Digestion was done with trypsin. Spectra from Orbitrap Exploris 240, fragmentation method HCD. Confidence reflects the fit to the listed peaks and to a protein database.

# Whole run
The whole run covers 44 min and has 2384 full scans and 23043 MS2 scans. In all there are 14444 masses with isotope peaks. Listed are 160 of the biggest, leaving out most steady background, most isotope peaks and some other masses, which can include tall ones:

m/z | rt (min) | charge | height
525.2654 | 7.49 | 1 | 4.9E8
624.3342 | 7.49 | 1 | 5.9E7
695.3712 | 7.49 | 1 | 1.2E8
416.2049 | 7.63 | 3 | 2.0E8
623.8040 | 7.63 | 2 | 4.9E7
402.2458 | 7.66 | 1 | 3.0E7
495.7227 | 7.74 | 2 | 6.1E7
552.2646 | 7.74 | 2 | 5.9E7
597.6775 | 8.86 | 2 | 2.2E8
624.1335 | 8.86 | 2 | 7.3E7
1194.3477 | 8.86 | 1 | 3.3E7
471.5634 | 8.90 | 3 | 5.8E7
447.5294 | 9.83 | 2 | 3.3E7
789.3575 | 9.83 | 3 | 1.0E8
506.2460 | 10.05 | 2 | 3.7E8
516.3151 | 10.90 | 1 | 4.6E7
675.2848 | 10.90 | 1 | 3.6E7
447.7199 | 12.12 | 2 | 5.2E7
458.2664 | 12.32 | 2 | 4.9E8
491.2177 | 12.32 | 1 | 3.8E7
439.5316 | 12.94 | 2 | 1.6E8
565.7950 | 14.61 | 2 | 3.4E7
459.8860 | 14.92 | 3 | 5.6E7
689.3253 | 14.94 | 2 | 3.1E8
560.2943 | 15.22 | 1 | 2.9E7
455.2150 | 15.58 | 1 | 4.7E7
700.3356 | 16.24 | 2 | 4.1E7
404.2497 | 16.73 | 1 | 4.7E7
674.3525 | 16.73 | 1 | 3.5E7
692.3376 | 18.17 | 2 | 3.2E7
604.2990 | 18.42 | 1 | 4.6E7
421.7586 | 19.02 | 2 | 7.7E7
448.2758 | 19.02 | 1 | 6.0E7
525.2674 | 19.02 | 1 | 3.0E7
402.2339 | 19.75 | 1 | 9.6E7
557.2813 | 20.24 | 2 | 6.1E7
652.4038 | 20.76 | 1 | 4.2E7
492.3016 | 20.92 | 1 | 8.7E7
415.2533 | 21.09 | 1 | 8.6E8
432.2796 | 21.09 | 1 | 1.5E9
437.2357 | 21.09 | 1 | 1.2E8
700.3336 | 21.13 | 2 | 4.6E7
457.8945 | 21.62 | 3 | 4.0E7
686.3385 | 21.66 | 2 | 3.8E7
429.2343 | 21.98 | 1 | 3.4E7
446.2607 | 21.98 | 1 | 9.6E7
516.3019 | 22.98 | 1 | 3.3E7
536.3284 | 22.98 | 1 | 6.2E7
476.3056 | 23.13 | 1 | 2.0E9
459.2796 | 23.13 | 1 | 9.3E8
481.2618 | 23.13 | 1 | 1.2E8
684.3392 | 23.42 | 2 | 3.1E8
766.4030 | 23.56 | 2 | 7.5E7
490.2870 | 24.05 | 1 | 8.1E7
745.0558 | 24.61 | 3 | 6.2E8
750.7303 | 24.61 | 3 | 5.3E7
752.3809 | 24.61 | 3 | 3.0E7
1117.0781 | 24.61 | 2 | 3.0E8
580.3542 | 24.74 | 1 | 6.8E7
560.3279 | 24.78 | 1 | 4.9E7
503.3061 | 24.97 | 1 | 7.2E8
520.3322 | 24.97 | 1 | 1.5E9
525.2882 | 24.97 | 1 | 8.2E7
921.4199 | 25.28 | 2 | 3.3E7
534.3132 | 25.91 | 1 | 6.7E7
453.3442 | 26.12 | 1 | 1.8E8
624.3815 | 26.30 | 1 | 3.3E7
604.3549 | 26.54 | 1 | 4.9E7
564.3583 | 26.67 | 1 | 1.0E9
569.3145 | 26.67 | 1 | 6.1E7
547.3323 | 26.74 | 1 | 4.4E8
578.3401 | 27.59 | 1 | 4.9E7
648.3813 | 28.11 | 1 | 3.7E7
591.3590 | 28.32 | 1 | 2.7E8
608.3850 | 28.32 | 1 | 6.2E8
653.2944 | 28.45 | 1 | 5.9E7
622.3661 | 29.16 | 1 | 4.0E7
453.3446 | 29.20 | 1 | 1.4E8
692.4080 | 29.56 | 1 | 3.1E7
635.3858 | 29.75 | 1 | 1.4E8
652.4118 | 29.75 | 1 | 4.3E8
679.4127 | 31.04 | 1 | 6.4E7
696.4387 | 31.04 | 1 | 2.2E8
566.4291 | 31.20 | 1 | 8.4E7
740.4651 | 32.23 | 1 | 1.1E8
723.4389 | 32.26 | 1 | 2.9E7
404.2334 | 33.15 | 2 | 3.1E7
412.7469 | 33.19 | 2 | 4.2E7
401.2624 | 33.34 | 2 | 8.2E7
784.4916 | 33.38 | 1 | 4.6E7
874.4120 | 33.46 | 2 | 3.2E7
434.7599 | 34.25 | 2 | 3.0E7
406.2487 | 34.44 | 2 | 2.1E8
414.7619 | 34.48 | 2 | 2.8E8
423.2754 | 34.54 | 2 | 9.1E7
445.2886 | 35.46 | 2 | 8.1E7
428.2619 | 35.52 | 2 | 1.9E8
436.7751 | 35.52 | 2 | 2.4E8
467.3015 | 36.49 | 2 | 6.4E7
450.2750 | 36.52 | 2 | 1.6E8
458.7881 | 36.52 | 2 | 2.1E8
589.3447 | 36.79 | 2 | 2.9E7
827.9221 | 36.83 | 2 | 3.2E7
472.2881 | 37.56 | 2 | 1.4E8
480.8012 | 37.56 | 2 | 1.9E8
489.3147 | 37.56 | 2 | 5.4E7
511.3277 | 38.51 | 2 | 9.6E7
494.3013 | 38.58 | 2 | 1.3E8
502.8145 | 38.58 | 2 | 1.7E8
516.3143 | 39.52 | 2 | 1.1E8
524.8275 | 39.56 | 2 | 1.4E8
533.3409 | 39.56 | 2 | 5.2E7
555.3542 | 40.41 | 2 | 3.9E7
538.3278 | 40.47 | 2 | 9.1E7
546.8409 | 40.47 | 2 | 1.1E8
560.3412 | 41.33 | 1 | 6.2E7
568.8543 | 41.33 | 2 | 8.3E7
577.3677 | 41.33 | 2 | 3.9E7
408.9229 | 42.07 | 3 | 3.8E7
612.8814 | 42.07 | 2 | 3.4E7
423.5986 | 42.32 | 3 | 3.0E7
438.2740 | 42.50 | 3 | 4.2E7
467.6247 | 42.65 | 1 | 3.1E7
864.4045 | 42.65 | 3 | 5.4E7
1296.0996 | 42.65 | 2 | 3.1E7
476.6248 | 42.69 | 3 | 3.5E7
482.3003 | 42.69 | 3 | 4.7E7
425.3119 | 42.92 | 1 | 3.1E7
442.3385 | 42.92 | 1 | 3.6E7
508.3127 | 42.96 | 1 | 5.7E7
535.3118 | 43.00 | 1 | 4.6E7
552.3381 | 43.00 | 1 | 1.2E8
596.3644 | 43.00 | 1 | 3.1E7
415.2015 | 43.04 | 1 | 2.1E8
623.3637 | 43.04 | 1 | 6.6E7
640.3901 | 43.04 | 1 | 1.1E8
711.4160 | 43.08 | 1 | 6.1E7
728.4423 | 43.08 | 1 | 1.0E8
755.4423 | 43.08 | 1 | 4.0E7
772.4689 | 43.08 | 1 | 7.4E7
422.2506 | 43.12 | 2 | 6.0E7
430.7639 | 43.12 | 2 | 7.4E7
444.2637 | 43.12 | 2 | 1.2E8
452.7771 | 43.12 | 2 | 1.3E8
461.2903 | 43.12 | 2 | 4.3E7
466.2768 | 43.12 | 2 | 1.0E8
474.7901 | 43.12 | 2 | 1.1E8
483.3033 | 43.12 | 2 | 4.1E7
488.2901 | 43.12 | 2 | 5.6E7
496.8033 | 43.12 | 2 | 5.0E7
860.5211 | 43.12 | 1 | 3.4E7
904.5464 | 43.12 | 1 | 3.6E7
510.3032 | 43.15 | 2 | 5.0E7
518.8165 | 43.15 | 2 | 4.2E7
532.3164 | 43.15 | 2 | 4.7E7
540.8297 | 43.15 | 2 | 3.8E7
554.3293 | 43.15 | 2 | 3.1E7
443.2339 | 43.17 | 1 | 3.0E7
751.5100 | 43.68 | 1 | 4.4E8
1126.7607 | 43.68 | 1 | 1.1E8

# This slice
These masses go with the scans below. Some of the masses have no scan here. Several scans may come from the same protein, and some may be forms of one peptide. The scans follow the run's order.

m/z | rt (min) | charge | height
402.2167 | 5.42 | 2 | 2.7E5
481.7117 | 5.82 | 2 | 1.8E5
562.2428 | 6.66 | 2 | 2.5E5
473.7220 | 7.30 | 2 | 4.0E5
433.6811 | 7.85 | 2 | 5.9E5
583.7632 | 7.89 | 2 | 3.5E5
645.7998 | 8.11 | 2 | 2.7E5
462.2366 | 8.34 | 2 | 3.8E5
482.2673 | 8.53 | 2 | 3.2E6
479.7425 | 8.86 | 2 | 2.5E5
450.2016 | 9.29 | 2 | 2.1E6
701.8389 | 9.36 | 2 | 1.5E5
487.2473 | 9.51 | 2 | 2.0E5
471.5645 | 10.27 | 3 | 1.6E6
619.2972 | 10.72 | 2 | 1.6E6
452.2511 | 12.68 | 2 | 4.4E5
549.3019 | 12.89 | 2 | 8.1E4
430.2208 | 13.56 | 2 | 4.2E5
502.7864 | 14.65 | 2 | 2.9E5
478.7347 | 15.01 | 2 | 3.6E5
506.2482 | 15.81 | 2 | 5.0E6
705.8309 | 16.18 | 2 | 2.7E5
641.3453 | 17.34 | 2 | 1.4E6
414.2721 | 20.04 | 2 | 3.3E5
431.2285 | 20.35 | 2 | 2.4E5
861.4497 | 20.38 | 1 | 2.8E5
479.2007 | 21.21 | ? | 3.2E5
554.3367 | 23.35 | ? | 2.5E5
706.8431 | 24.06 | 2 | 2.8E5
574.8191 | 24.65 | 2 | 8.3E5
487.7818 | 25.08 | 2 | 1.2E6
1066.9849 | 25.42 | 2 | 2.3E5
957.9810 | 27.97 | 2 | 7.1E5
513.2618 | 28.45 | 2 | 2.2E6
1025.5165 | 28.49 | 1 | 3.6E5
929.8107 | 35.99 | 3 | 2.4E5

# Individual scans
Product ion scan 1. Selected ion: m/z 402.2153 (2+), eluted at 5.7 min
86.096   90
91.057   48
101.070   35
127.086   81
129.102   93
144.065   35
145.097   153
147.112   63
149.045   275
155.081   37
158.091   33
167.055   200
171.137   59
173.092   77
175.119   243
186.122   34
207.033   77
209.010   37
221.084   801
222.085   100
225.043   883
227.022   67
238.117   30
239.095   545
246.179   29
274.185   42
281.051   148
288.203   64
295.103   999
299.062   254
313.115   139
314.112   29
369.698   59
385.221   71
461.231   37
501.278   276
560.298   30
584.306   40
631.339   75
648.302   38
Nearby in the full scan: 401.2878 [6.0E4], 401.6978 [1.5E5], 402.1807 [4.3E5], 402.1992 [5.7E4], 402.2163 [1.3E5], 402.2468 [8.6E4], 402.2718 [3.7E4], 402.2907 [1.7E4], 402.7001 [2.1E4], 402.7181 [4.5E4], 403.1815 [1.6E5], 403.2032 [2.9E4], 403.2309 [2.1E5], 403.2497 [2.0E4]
Peptide matches:
* TAAVDAQK - 90%
Ions assigned:
145.097  a2
129.102  y1-H2O
173.092  b2
631.339  y6
147.112  y1
155.081  b2-H2O
461.231  y4
101.070  imm. Q
560.298  y5

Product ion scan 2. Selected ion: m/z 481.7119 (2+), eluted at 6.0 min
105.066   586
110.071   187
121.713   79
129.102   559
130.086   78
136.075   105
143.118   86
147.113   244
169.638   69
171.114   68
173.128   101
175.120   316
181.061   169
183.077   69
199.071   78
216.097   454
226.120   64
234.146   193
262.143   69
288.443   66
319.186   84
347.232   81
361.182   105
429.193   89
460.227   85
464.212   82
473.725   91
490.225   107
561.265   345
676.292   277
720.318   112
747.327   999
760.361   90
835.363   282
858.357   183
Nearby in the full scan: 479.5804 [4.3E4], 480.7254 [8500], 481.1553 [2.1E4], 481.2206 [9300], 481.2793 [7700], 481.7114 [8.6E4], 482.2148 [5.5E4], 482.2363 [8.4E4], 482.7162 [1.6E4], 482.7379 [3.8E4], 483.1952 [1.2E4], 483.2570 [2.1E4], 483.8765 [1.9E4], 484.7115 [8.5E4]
Peptide matches:
* SQADAEADR - 99%
Ions assigned:
747.327  y7
216.097  b2
561.265  y5
175.120  y1
676.292  y6
858.357  y8-NH3
490.225  y4
361.182  y3
429.193  y8-H2O 2+
199.071  b2-NH3

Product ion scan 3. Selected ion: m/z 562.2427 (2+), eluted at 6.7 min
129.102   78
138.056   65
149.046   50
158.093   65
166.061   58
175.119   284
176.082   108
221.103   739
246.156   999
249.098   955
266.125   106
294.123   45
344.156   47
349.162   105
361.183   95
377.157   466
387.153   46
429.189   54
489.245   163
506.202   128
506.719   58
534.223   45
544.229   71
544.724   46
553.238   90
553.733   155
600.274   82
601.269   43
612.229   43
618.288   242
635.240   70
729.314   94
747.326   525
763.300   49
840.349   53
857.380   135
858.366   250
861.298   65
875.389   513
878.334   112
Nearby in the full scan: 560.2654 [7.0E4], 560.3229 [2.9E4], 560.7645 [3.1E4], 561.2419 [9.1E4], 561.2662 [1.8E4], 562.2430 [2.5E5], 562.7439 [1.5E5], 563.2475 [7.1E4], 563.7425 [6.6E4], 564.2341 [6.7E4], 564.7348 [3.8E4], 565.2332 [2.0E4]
Peptide matches:
* [Gln->pyro-Glu]-QHQEEQDAR - 99%
Ions assigned:
246.156  y2
249.098  b2
221.103  a2
747.326  y6
875.389  y7
377.157  b3
175.119  y1
858.366  y7-NH3
618.288  y5
489.245  y4
553.733  prec-NH3 2+
857.380  y7-H2O
506.202  b4
878.334  b7
266.125  internal HQ
349.162  a3
361.183  y3
729.314  y6-H2O
553.238  prec-H2O 2+
600.274  y5-H2O
635.240  b5
158.093  y1-NH3
861.298  b7-NH3
506.719  y8 2+
429.189  y7-H2O 2+
763.300  b6
344.156  y3-NH3
387.153  internal QEE

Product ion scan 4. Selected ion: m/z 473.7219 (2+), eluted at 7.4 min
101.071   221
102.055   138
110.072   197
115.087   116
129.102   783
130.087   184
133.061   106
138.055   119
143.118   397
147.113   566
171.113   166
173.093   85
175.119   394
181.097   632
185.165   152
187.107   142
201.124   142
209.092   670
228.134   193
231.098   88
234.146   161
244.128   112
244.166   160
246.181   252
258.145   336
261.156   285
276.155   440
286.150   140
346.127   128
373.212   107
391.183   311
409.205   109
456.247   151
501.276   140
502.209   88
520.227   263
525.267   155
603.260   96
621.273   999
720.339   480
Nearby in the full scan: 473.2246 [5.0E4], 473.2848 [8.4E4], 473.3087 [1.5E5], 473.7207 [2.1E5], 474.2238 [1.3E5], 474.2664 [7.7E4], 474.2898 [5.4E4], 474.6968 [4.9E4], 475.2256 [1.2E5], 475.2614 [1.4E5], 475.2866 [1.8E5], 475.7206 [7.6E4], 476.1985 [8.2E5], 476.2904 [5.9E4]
Peptide matches:
* EPVTEDEK - 99%
Ions assigned:
621.273  y5
129.102  y1-H2O
209.092  b2-H2O
147.113  y1
720.339  y6
276.155  y2
258.145  y2-H2O
391.183  y3
520.227  y4
130.087  y1-NH3
201.124  internal VT
102.055  a1
346.127  internal TED
409.205  y7 2+
603.260  y5-H2O
502.209  y4-H2O
231.098  internal TE

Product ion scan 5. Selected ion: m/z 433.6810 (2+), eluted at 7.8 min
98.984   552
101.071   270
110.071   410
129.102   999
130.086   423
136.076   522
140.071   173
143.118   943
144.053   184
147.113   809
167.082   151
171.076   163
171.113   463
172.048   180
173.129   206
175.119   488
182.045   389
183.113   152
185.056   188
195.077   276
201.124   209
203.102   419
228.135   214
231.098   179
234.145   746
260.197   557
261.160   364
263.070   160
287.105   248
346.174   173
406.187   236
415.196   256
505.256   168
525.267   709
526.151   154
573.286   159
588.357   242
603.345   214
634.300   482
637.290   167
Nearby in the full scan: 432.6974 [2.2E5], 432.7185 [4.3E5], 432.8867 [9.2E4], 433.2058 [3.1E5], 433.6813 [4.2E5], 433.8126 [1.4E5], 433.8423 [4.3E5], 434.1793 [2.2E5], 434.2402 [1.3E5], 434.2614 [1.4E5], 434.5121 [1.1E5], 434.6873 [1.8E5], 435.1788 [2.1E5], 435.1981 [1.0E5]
Peptide matches:
* DNM[Oxidation]DDLK - 90%
Ions assigned:
129.102  y1-H2O
147.113  y1
260.197  y2
130.086  y1-NH3
637.290  y5
573.286  y5-CH4SO

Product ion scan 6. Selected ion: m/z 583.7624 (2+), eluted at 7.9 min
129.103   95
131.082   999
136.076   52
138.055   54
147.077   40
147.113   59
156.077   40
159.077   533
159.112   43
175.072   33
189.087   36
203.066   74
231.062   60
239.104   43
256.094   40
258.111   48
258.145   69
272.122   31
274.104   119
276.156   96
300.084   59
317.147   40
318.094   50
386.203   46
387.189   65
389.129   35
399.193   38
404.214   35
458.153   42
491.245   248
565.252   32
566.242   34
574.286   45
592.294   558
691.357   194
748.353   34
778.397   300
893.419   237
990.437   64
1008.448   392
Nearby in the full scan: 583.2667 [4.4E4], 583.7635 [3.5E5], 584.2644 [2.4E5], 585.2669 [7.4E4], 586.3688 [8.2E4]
Peptide matches:
* SADDSVTSQEK - 99%
Ions assigned:
131.082  a2
592.294  y5
159.077  b2
1008.448  y9
778.397  y7
491.245  y4
893.419  y8
691.357  y6
274.104  b3
276.156  y2
129.103  y1-H2O
203.066  internal DS
258.145  y2-H2O
387.189  y3-NH3
990.437  y9-H2O
231.062  internal DD
300.084  internal DDS-H2O
147.113  y1
318.094  internal DDS
386.203  y3-H2O
574.286  y5-H2O
458.153  b5-H2O
317.147  internal TSQ
256.094  b3-H2O
189.087  internal TS
389.129  b4
404.214  y3
175.072  internal DS-CO

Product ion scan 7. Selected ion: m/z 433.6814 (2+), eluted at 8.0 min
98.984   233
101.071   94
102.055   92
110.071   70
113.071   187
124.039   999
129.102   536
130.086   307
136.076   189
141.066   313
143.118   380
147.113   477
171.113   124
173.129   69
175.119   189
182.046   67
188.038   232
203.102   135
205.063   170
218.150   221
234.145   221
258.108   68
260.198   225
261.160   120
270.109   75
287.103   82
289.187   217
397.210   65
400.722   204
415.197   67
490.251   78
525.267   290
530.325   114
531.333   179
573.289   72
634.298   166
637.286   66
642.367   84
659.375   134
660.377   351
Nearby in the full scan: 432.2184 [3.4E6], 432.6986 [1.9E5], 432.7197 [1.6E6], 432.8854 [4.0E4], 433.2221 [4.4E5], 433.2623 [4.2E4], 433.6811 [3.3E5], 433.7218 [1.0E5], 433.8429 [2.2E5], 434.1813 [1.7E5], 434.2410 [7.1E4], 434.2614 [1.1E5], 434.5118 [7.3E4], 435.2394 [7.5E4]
Same precursor as scan 5 and at about the same time. Shared peaks include that scan's y1, y2 and y5.
Peptide matches:
* DNM[Oxidation]DDLK - 90%
Ions assigned:
129.102  y1-H2O
147.113  y1
130.086  y1-NH3
260.198  y2
490.251  y4
573.289  y5-CH4SO
637.286  y5

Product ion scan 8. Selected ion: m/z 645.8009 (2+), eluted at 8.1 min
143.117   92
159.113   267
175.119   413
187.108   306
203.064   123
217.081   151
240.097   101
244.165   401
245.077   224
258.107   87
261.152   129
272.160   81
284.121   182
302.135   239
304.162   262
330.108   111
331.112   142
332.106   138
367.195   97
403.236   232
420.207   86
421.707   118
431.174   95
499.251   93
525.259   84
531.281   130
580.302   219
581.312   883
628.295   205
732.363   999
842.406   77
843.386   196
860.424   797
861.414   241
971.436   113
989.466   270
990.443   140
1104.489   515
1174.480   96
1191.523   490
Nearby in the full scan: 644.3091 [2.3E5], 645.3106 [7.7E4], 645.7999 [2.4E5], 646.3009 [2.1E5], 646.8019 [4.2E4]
Peptide matches:
* VSDEQSNQVER - 99%
Ions assigned:
732.363  y6
860.424  y7
1104.489  y9
1191.523  y10
175.119  y1
187.108  b2
989.466  y8
159.113  a2
304.162  y2
302.135  b3
403.236  y3
245.077  internal DE
843.386  y7-NH3
284.121  b3-H2O
217.081  internal DE-CO
332.106  internal SDE
531.281  y4
203.064  internal SD
421.707  y7-H2O 2+
240.097  internal EQ-H2O
431.174  b4
258.107  internal EQ
842.406  y7-H2O

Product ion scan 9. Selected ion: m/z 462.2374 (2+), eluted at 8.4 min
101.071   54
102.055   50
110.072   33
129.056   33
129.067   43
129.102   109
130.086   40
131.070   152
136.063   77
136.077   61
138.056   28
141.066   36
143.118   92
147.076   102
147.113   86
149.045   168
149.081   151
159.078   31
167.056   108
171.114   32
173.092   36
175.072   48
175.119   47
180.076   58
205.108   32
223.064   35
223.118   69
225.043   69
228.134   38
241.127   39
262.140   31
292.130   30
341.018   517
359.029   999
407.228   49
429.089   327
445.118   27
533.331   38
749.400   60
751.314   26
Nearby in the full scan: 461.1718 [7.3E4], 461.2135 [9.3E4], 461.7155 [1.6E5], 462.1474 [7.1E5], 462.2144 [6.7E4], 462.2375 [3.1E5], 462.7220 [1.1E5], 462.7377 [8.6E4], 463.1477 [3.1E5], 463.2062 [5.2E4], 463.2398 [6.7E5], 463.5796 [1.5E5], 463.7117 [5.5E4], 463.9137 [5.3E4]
Peptide matches:
* SSSETATLK - 90%
Ions assigned:
129.102  y1-H2O
147.076  a2
147.113  y1
749.400  y7
102.055  imm. E
175.072  b2
130.086  y1-NH3
533.331  y5

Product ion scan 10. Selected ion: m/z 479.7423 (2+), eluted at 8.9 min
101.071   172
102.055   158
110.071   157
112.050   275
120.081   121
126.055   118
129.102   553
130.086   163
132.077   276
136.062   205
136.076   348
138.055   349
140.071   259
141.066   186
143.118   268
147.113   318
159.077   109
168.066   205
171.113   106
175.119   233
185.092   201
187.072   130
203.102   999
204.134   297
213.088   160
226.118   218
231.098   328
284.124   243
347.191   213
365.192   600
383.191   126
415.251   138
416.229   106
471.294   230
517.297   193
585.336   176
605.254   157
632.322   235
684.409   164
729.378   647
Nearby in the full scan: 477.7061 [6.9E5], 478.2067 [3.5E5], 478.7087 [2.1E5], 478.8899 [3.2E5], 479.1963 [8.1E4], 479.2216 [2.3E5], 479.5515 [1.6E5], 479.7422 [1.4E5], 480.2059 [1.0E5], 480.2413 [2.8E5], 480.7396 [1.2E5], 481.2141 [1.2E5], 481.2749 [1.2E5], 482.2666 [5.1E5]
Peptide matches:
* NC[Carbamidomethyl]VNPQVK - 90%
Ions assigned:
129.102  y1-H2O
147.113  y1
471.294  y4
585.336  y5
101.071  imm. Q
684.409  y6
130.086  y1-NH3
Another precursor seems to contribute: TEPDAVAEK (2+, m/z 480.24): b2 231.098, y3 347.191, y5 517.297, y6 632.322, y7 729.378

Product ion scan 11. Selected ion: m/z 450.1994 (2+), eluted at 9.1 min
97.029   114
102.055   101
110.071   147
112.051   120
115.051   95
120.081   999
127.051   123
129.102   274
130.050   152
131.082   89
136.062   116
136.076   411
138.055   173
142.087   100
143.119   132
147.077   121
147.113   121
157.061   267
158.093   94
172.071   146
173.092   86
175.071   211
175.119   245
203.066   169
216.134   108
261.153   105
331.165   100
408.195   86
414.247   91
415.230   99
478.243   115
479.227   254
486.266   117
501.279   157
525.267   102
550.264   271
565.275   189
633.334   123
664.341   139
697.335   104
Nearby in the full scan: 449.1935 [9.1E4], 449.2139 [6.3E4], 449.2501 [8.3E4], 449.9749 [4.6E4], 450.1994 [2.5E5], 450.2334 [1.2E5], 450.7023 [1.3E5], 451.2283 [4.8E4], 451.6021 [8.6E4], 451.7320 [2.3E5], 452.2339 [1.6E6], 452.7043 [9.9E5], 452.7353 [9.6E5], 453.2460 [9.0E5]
Peptide matches:
* SDFAAM[Oxidation]NK - 99%
Ions assigned:
120.081  imm. F
129.102  y1-H2O
550.264  y5
479.227  y4
175.071  a2
203.066  b2
633.334  y6-CH4SO
147.113  y1
486.266  y5-CH4SO
261.153  y2
697.335  y6
415.230  y4-CH4SO
408.195  y3

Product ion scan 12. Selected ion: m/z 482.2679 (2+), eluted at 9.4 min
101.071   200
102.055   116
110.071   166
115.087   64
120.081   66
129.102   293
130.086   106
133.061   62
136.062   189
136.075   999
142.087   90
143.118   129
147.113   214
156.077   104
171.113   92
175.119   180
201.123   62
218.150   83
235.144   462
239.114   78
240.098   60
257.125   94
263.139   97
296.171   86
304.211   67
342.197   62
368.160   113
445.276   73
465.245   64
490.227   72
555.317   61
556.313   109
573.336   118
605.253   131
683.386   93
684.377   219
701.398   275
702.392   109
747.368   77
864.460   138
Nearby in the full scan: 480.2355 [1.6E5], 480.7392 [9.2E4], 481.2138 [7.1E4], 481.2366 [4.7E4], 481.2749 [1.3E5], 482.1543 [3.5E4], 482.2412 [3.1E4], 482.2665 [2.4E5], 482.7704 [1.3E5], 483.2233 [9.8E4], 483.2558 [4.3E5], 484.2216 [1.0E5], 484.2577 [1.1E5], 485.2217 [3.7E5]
Peptide matches:
* VYQQQVAK - 99%
Ions assigned:
136.075  imm. Y
235.144  a2
129.102  y1-H2O
701.398  y6
147.113  y1
101.071  imm. Q
864.460  y7
143.118  internal VA-CO
573.336  y5
556.313  y5-NH3
130.086  y1-NH3
263.139  b2
257.125  internal QQ
171.113  internal VA
218.150  y2
445.276  y4
201.123  y2-NH3

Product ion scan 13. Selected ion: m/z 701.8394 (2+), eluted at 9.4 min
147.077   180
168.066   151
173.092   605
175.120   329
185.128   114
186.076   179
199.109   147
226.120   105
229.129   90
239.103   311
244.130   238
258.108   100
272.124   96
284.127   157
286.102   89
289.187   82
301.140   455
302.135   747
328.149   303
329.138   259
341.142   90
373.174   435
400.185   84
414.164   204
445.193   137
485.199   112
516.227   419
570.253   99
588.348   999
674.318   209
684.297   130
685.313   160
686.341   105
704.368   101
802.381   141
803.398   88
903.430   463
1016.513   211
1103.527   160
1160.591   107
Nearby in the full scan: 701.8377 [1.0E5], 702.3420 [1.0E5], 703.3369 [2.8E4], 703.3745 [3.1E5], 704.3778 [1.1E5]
Peptide matches:
* GANGSLTQNEQQR - 99%
Ions assigned:
903.430  y7
175.120  y1
1016.513  y8
674.318  y5
1103.527  y9
802.381  y6

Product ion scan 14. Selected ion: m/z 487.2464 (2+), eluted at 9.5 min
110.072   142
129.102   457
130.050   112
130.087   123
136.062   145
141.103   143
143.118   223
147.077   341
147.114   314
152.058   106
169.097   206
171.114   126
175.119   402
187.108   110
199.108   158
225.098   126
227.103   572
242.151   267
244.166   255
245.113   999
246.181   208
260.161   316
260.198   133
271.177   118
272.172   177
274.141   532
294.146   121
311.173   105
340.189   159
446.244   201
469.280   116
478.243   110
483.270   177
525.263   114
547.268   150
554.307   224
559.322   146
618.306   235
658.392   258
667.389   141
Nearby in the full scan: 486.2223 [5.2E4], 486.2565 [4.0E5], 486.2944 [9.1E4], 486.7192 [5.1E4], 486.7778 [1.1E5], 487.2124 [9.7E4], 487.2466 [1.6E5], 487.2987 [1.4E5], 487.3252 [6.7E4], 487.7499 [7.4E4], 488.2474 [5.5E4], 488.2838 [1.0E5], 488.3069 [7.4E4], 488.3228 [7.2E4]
Peptide matches:
* QNLAQM[Oxidation]PR - 98%
Ions assigned:
274.141  y4 2+
175.119  y1
618.306  y5
554.307  y5-CH4SO
272.172  y2
483.270  y4-CH4SO
547.268  y4
667.389  y6-CH4SO
225.098  b2-H2O
478.243  prec-H2O 2+

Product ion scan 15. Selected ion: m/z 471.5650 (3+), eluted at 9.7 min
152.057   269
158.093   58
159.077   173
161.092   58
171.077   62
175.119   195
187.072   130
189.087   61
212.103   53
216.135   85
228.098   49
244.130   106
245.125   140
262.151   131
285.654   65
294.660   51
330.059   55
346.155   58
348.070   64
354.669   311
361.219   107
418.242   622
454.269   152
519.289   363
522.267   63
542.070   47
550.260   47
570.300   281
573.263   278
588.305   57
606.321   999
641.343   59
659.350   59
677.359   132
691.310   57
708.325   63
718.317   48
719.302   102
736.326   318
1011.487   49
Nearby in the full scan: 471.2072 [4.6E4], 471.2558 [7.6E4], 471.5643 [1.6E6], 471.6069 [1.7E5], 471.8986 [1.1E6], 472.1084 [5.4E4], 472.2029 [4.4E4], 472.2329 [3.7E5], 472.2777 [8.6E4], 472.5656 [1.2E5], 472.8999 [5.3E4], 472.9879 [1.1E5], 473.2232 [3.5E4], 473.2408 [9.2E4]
Peptide matches:
* ADSKGNYASTGVSR - 99%
Ions assigned:
606.321  y6
418.242  y4
519.289  y5
736.326  b7
570.300  y11 2+
573.263  b6
175.119  y1
159.077  a2
245.125  y2-NH3
677.359  y7
262.151  y2
187.072  b2
361.219  y3
244.130  internal GVS
719.302  b7-NH3
216.135  internal SK
171.077  internal ST-H2O
189.087  internal ST
659.350  y7-H2O
158.093  y1-NH3
161.092  internal ST-CO
588.305  y6-H2O
294.660  y6-H2O 2+
1011.487  y10
718.317  b7-H2O

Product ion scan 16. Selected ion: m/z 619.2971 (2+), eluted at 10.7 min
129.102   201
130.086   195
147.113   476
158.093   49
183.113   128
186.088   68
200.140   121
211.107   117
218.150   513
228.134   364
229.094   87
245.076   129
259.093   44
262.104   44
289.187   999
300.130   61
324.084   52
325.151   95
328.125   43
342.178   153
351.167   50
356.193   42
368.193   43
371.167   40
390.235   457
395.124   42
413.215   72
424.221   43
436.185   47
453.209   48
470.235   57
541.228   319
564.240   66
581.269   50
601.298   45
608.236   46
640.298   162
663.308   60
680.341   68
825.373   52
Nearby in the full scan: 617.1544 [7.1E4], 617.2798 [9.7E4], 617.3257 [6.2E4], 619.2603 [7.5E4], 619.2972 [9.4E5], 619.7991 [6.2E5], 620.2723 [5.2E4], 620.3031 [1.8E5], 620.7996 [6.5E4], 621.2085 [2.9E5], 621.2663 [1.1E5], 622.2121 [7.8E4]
Peptide matches:
* LNNAGQVC[Trioxidation]TAAK - 90%
Ions assigned:
289.187  y3
218.150  y2
147.113  y1
390.235  y4
228.134  b2
541.228  y5
129.102  y1-H2O
130.086  y1-NH3
640.298  y6
342.178  b3
200.140  a2
211.107  b2-NH3
325.151  b3-NH3
229.094  internal NN
413.215  b4
186.088  internal NA
680.341  b7-NH3
300.130  internal NNA
470.235  b5
324.084  internal C[Trioxidation]TA
825.373  y8
581.269  b6-NH3
158.093  internal NA-CO
453.209  b5-NH3
356.193  internal AGQV
395.124  internal C[Trioxidation]TAA
371.167  internal NAGQ

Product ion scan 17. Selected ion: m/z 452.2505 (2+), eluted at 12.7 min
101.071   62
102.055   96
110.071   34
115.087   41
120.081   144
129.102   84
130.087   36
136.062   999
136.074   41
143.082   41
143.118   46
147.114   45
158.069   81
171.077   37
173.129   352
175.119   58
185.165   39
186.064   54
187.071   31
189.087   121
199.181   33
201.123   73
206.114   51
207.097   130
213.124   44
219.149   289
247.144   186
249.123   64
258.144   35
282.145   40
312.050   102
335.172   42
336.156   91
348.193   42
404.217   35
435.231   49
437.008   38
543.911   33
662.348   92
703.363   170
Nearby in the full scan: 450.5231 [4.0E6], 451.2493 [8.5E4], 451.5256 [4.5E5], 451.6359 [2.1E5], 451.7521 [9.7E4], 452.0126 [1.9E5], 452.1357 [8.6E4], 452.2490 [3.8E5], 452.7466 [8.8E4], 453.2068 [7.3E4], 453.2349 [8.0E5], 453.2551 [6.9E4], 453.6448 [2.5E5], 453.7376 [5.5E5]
Peptide matches:
* AAVSAIESR - 65%
* another sequence or form - 35%
Ions assigned:
102.055  imm. E
662.348  y6
175.119  y1
115.087  a2
143.082  b2

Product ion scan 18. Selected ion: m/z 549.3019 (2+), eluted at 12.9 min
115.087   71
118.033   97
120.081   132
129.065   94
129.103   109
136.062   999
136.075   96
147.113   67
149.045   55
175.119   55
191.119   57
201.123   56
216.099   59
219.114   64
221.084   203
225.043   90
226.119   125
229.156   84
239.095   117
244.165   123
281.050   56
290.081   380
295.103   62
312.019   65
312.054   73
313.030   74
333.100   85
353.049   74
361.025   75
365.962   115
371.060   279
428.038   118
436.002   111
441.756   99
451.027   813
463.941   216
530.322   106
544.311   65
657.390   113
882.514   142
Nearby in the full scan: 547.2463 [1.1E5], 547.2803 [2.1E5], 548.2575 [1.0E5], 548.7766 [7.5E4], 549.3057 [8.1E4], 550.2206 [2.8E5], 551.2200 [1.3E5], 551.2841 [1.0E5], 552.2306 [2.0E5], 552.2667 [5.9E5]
Peptide matches:
* TNPQLGAATPK - 90%
Ions assigned:
882.514  y9
244.165  y2
657.390  y7
129.103  y1-H2O
441.756  y9 2+
147.113  y1
544.311  y6
216.099  b2

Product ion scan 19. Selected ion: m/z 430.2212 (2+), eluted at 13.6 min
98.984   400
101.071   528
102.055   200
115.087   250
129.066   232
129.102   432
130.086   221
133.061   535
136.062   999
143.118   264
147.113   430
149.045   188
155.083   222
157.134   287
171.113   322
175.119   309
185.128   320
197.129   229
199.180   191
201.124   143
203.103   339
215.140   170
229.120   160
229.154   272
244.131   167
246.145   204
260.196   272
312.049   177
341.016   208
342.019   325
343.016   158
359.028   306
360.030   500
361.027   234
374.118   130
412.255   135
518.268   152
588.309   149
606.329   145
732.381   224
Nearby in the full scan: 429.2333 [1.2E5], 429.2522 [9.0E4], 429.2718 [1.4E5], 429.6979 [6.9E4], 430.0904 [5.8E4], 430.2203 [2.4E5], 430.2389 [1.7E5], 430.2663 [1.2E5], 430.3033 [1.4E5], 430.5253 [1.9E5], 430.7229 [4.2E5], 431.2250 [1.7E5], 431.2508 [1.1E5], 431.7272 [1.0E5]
Peptide matches:
* [Gln->pyro-Glu]-QAAAQM[Oxidation]LK - 90%
Ions assigned:
101.071  imm. Q
129.102  y1-H2O
147.113  y1
260.196  y2
155.083  a2
130.086  y1-NH3
518.268  y4-NH3
606.329  y5

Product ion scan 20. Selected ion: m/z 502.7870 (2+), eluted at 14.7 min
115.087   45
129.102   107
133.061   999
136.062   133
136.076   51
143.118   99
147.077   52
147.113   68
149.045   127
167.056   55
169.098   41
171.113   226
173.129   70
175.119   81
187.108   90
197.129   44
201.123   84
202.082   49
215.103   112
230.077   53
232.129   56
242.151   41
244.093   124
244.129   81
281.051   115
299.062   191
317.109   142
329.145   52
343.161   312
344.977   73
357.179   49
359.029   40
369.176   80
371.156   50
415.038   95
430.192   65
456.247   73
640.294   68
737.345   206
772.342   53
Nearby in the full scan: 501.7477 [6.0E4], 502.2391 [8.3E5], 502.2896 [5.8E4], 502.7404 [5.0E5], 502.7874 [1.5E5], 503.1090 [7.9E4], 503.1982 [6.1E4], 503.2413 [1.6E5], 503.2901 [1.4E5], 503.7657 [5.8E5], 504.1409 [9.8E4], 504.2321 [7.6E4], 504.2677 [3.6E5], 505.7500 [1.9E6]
Peptide matches:
* LSSAVTEVAK - 60%
* another sequence or form - 40%
Ions assigned:
129.102  y1-H2O
201.123  b2
173.129  a2
147.113  y1

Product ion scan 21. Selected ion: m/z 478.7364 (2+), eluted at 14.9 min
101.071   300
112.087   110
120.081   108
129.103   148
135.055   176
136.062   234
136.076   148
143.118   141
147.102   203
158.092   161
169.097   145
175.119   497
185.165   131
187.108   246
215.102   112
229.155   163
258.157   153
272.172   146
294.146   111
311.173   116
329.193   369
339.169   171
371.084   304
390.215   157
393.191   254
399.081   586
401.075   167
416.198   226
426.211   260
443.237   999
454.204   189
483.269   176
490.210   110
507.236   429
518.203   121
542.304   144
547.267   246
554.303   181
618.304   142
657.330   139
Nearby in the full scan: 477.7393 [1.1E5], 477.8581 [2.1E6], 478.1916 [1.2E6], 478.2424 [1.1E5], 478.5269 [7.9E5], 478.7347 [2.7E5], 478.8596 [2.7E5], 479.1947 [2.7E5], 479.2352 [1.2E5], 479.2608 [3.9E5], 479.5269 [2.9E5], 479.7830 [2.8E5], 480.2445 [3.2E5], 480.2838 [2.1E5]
Against scan 14, the neutral mass is about 17.02 Da lighter. Shared peaks include that scan's y1, y2, y4 and y5.
Peptide matches:
* [Gln->pyro-Glu]-QNLAQM[Oxidation]PR - 99%
Ions assigned:
175.119  y1
101.071  imm. Q
547.267  y4
554.303  y5-CH4SO
483.269  y4-CH4SO
339.169  b3
158.092  y1-NH3
272.172  y2
618.304  y5
311.173  a3
112.087  imm. R-NH3

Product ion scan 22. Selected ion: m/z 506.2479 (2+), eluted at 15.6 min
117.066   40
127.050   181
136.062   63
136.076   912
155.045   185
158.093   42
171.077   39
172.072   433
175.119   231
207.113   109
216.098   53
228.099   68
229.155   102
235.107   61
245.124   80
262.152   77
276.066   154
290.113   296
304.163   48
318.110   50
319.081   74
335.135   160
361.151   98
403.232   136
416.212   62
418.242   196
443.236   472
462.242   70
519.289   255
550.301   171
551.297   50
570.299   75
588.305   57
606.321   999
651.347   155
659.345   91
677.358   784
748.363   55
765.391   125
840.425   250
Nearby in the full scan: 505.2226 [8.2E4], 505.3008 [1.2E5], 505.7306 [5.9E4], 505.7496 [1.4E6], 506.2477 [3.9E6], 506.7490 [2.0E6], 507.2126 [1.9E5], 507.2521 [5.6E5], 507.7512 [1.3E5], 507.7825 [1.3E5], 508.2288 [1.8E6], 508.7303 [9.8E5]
Against scan 15, the neutral mass is about 401.19 Da lighter. Shared peaks include scan 15's y1, y2, y4, y5, y6 and y7. Shifted by that mass: that scan's b6 to 172.072 (b2 here), b7 to 335.135 (b3 here).
Peptide matches:
* GNYASTGVSR - 99%
Ions assigned:
606.321  y6
136.076  imm. Y
677.358  y7
172.072  b2
519.289  y5
840.425  y8
175.119  y1
418.242  y4
155.045  b2-NH3
335.135  b3
207.113  internal YA-CO
659.345  y7-H2O
245.124  y2-NH3
262.152  y2
235.107  internal YA
588.305  y6-H2O
318.110  b3-NH3
158.093  y1-NH3

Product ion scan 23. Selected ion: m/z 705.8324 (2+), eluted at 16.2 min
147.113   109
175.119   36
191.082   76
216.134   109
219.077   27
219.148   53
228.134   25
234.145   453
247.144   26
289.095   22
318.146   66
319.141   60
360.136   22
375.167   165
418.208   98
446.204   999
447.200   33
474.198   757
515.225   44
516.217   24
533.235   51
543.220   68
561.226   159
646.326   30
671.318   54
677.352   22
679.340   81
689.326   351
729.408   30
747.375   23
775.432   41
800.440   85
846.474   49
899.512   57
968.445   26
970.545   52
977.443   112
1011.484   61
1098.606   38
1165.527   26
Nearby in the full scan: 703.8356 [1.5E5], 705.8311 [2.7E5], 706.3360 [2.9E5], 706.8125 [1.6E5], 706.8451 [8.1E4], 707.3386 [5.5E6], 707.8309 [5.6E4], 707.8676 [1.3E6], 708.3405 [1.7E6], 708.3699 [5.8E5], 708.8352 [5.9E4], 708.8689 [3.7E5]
Peptide matches:
* DGDNYATLNTAQK - 90%
Ions assigned:
147.113  y1
846.474  y8
775.432  y7

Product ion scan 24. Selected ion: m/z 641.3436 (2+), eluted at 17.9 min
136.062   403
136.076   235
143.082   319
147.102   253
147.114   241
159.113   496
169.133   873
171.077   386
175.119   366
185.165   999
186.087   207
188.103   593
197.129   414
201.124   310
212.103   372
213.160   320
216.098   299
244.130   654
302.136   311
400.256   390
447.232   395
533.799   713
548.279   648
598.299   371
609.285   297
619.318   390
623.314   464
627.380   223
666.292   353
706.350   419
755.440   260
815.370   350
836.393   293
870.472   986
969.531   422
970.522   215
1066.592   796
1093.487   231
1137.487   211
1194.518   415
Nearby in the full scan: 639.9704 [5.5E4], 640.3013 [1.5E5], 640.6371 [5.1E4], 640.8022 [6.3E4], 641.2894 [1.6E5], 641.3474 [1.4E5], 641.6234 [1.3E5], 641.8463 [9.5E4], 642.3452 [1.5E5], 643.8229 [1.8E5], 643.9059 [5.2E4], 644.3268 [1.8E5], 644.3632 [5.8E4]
Peptide matches:
* NTPVDQGGIGPVK - 99%
Ions assigned:
870.472  y9
1066.592  y11
533.799  y11 2+
188.103  a2
969.531  y10
400.256  y4
216.098  b2
755.440  y8
147.114  y1
627.380  y7

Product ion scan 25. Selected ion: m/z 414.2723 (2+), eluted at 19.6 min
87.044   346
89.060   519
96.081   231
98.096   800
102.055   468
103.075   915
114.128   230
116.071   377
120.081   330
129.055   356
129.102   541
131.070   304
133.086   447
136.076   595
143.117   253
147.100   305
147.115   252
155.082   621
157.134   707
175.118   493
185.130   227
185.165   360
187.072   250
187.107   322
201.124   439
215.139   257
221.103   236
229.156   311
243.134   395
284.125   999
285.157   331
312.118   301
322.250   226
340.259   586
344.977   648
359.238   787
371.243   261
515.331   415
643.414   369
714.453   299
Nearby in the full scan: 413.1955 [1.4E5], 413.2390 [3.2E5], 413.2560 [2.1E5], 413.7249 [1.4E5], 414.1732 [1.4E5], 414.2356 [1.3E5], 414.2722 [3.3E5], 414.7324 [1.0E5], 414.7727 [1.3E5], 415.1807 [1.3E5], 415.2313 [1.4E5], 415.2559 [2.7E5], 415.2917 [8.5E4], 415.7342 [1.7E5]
Peptide matches:
* LAGGVAVIK - 25%
* LLLEALR - 10%
* LLIEALR - 10%
* LLLEAIR - 10%
* another sequence or form - 45%
Ions assigned, assuming the first:
157.134  a2
129.102  y1-H2O
643.414  y7
714.453  y8
147.115  y1
185.130  b2

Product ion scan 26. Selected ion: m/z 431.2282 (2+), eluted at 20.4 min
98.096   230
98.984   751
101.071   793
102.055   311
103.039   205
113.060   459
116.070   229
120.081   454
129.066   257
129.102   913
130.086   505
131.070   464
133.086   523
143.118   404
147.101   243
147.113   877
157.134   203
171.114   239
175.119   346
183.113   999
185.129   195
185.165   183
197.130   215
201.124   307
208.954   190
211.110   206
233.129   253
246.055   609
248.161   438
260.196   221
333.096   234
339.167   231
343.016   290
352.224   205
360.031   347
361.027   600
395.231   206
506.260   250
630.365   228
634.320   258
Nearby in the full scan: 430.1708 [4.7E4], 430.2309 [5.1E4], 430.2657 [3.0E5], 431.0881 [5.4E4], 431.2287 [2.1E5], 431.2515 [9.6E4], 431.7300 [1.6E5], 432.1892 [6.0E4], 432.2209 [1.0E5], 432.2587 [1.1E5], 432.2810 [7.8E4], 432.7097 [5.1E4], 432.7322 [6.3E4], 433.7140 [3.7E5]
Peptide matches:
* [Gln->pyro-Glu]-QVQQFTK - 99%
Ions assigned:
183.113  a2
129.102  y1-H2O
147.113  y1
101.071  imm. Q
130.086  y1-NH3
120.081  imm. F
248.161  y2
634.320  y5-NH3
506.260  y4-NH3
339.167  b3
395.231  y3
211.110  b2

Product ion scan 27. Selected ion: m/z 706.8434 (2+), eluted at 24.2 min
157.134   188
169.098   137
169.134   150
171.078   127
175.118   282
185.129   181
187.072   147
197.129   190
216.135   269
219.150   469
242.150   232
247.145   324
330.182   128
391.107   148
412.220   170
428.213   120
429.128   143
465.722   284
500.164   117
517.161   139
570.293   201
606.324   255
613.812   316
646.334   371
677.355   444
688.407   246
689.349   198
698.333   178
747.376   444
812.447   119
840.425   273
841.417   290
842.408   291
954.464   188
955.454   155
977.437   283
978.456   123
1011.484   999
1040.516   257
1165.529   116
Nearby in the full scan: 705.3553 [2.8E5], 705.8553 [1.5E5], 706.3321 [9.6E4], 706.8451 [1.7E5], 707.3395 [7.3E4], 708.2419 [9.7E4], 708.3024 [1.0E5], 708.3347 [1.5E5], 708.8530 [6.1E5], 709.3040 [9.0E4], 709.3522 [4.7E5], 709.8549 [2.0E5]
The same neutral mass as scan 15, in a different charge state, but 14 min later. Recurring here: that scan's b2, y1, y6, y7, y10 and y11 2+.
Peptide matches:
* ADSKGNYASTGVSR - 99%
Ions assigned:
1011.484  y10
677.355  y7
613.812  y12 2+
977.437  b10-H2O
175.118  y1
840.425  y8
606.324  y6
570.293  y11 2+
954.464  y9
698.333  prec-NH3 2+
187.072  b2
330.182  y7-H2O 2+

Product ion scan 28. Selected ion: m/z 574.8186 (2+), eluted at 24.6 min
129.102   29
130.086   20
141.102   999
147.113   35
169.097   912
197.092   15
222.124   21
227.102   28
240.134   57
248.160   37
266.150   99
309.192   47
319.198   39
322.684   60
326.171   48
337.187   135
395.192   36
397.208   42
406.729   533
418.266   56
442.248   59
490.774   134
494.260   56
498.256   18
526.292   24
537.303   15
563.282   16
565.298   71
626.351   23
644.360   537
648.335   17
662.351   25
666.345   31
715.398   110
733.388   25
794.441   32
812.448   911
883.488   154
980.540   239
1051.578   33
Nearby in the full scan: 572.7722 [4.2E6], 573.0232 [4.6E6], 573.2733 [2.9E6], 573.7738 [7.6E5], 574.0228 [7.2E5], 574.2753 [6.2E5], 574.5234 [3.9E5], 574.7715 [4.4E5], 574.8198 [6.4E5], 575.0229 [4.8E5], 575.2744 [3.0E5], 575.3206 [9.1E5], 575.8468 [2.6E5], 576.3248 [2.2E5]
Peptide matches:
* PAPAPAPEVATK - 99%
Ions assigned:
141.102  a2
169.097  b2
812.448  y8
644.360  y6
406.729  y8 2+
980.540  y10
883.488  y9
337.187  b4
490.774  y10 2+
715.398  y7
266.150  b3
565.298  internal PAPEVA
322.684  y6 2+
442.248  y9 2+
240.134  internal APA
494.260  internal PAPEV
418.266  y4
326.171  internal PEV
309.192  a4
397.208  internal APEV
319.198  y3
248.160  y2
395.192  internal PAPE
147.113  y1
1051.578  y11
794.441  y8-H2O
129.102  y1-H2O
227.102  internal PE
526.292  y11 2+
626.351  y6-H2O
130.086  y1-NH3
498.256  internal PEVAT
563.282  internal PAPAPE

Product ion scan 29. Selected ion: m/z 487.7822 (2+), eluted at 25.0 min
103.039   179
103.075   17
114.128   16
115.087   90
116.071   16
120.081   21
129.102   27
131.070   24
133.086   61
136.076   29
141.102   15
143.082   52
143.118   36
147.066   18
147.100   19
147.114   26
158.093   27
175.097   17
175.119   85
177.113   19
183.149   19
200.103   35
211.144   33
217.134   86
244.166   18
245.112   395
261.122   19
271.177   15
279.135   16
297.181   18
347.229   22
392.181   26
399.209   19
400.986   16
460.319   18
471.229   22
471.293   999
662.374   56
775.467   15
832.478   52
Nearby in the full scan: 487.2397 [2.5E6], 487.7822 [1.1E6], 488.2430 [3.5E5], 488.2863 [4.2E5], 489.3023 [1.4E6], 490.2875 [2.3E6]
Peptide matches:
* AAGLSDLSLK - 90%
Ions assigned:
115.087  a2
662.374  y6
832.478  y8
143.082  b2
200.103  b3
129.102  y1-H2O
147.114  y1
347.229  y3
460.319  y4

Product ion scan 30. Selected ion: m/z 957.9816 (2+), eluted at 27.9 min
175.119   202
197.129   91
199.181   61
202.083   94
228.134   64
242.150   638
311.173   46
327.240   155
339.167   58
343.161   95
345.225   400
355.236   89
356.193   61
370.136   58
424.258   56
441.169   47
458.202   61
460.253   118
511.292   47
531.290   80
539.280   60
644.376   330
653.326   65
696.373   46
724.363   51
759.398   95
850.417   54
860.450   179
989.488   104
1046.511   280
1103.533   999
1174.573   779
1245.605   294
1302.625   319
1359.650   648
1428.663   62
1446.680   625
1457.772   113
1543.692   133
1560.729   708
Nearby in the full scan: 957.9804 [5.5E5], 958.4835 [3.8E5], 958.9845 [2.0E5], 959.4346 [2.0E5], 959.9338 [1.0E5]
Peptide matches:
* AGLINSGGAAGGETDLADAVR - 99%
Ions assigned:
1103.533  y11
1174.573  y12
1560.729  y17
1359.650  y15
242.150  b3
1446.680  y16
345.225  y3
644.376  y6
1302.625  y14
1245.605  y13
1046.511  y10
175.119  y1
860.450  y8
327.240  a4
1543.692  y17-NH3
460.253  y4
989.488  y9
759.398  y7
202.083  internal NS
355.236  b4
531.290  y5
653.326  b8-NH3
228.134  internal IN
1428.663  y16-H2O
539.280  b6-NH3
724.363  b9-NH3

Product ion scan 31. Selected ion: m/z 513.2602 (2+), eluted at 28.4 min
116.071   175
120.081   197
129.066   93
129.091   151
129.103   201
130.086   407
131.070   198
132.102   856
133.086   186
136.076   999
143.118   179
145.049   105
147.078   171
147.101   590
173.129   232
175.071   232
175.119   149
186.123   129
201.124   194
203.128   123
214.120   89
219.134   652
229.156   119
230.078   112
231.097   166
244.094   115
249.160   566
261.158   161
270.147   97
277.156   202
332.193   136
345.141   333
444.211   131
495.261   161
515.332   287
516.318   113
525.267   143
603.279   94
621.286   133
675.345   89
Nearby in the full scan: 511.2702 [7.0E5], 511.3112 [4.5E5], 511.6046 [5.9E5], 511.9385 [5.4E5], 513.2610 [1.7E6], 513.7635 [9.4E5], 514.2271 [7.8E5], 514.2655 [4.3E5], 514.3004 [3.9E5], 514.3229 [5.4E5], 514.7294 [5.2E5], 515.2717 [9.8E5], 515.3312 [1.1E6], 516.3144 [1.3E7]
Peptide matches:
* YLTENVSSL - 99%
Ions assigned:
136.076  imm. Y
132.102  y1
219.134  y2
249.160  a2
345.141  internal TEN
277.156  b2
201.124  y2-H2O
621.286  b5
444.211  internal TENV
603.279  b5-H2O

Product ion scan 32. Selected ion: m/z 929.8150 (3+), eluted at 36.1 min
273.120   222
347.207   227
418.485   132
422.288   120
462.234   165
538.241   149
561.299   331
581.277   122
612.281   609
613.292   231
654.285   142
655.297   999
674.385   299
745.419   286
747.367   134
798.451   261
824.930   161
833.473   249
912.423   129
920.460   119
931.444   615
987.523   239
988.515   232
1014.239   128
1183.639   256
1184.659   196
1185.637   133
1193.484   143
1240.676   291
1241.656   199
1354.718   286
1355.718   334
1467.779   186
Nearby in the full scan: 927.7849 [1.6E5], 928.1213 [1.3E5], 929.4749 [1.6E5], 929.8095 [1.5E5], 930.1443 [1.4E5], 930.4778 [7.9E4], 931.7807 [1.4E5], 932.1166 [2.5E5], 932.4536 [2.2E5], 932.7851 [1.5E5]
Peptide matches:
* GNTYLTAAEQAQALNGPVNQAIVDTAR isolated at M+1 - 85%
* another sequence or form - 15%
Ions assigned:
1355.718  y13 isotope
561.299  y5
674.385  y6
1240.676  y12
1354.718  y13
745.419  y7
1183.639  y11
987.523  y9
347.207  y3
273.120  b3
1467.779  y14
462.234  y4
824.930  y16-H2O 2+

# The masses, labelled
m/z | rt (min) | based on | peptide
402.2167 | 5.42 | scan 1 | TAAVDAQK
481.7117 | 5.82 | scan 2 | SQADAEADR
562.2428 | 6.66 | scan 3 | [Gln->pyro-Glu]-QHQEEQDAR
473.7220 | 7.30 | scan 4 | EPVTEDEK
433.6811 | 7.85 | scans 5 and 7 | DNM[Oxidation]DDLK
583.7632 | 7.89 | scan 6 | SADDSVTSQEK
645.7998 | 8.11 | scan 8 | VSDEQSNQVER
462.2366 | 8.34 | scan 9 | SSSETATLK
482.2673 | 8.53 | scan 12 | VYQQQVAK
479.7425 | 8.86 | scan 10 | NC[Carbamidomethyl]VNPQVK
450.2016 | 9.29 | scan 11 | SDFAAM[Oxidation]NK
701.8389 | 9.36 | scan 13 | GANGSLTQNEQQR
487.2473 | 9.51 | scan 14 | QNLAQM[Oxidation]PR
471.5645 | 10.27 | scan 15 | ADSKGNYASTGVSR
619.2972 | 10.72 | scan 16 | LNNAGQVC[Trioxidation]TAAK
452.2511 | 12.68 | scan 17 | AAVSAIESR (uncertain)
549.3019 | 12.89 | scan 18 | TNPQLGAATPK
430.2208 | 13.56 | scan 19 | [Gln->pyro-Glu]-QAAAQM[Oxidation]LK
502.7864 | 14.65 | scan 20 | LSSAVTEVAK (uncertain)
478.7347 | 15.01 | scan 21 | [Gln->pyro-Glu]-QNLAQM[Oxidation]PR
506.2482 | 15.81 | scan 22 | GNYASTGVSR
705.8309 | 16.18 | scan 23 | DGDNYATLNTAQK
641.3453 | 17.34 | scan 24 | NTPVDQGGIGPVK
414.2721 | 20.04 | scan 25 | LAGGVAVIK (only a guess)
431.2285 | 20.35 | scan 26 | [Gln->pyro-Glu]-QVQQFTK
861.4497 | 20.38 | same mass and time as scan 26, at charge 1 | [Gln->pyro-Glu]-QVQQFTK
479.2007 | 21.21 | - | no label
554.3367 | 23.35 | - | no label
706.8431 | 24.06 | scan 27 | ADSKGNYASTGVSR
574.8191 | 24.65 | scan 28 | PAPAPAPEVATK
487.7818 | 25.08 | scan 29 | AAGLSDLSLK
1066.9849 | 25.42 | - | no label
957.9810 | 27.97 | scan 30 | AGLINSGGAAGGETDLADAVR
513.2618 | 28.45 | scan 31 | YLTENVSSL
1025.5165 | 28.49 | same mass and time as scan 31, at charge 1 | YLTENVSSL
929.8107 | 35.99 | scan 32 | GNTYLTAAEQAQALNGPVNQAIVDTAR isolated at M+1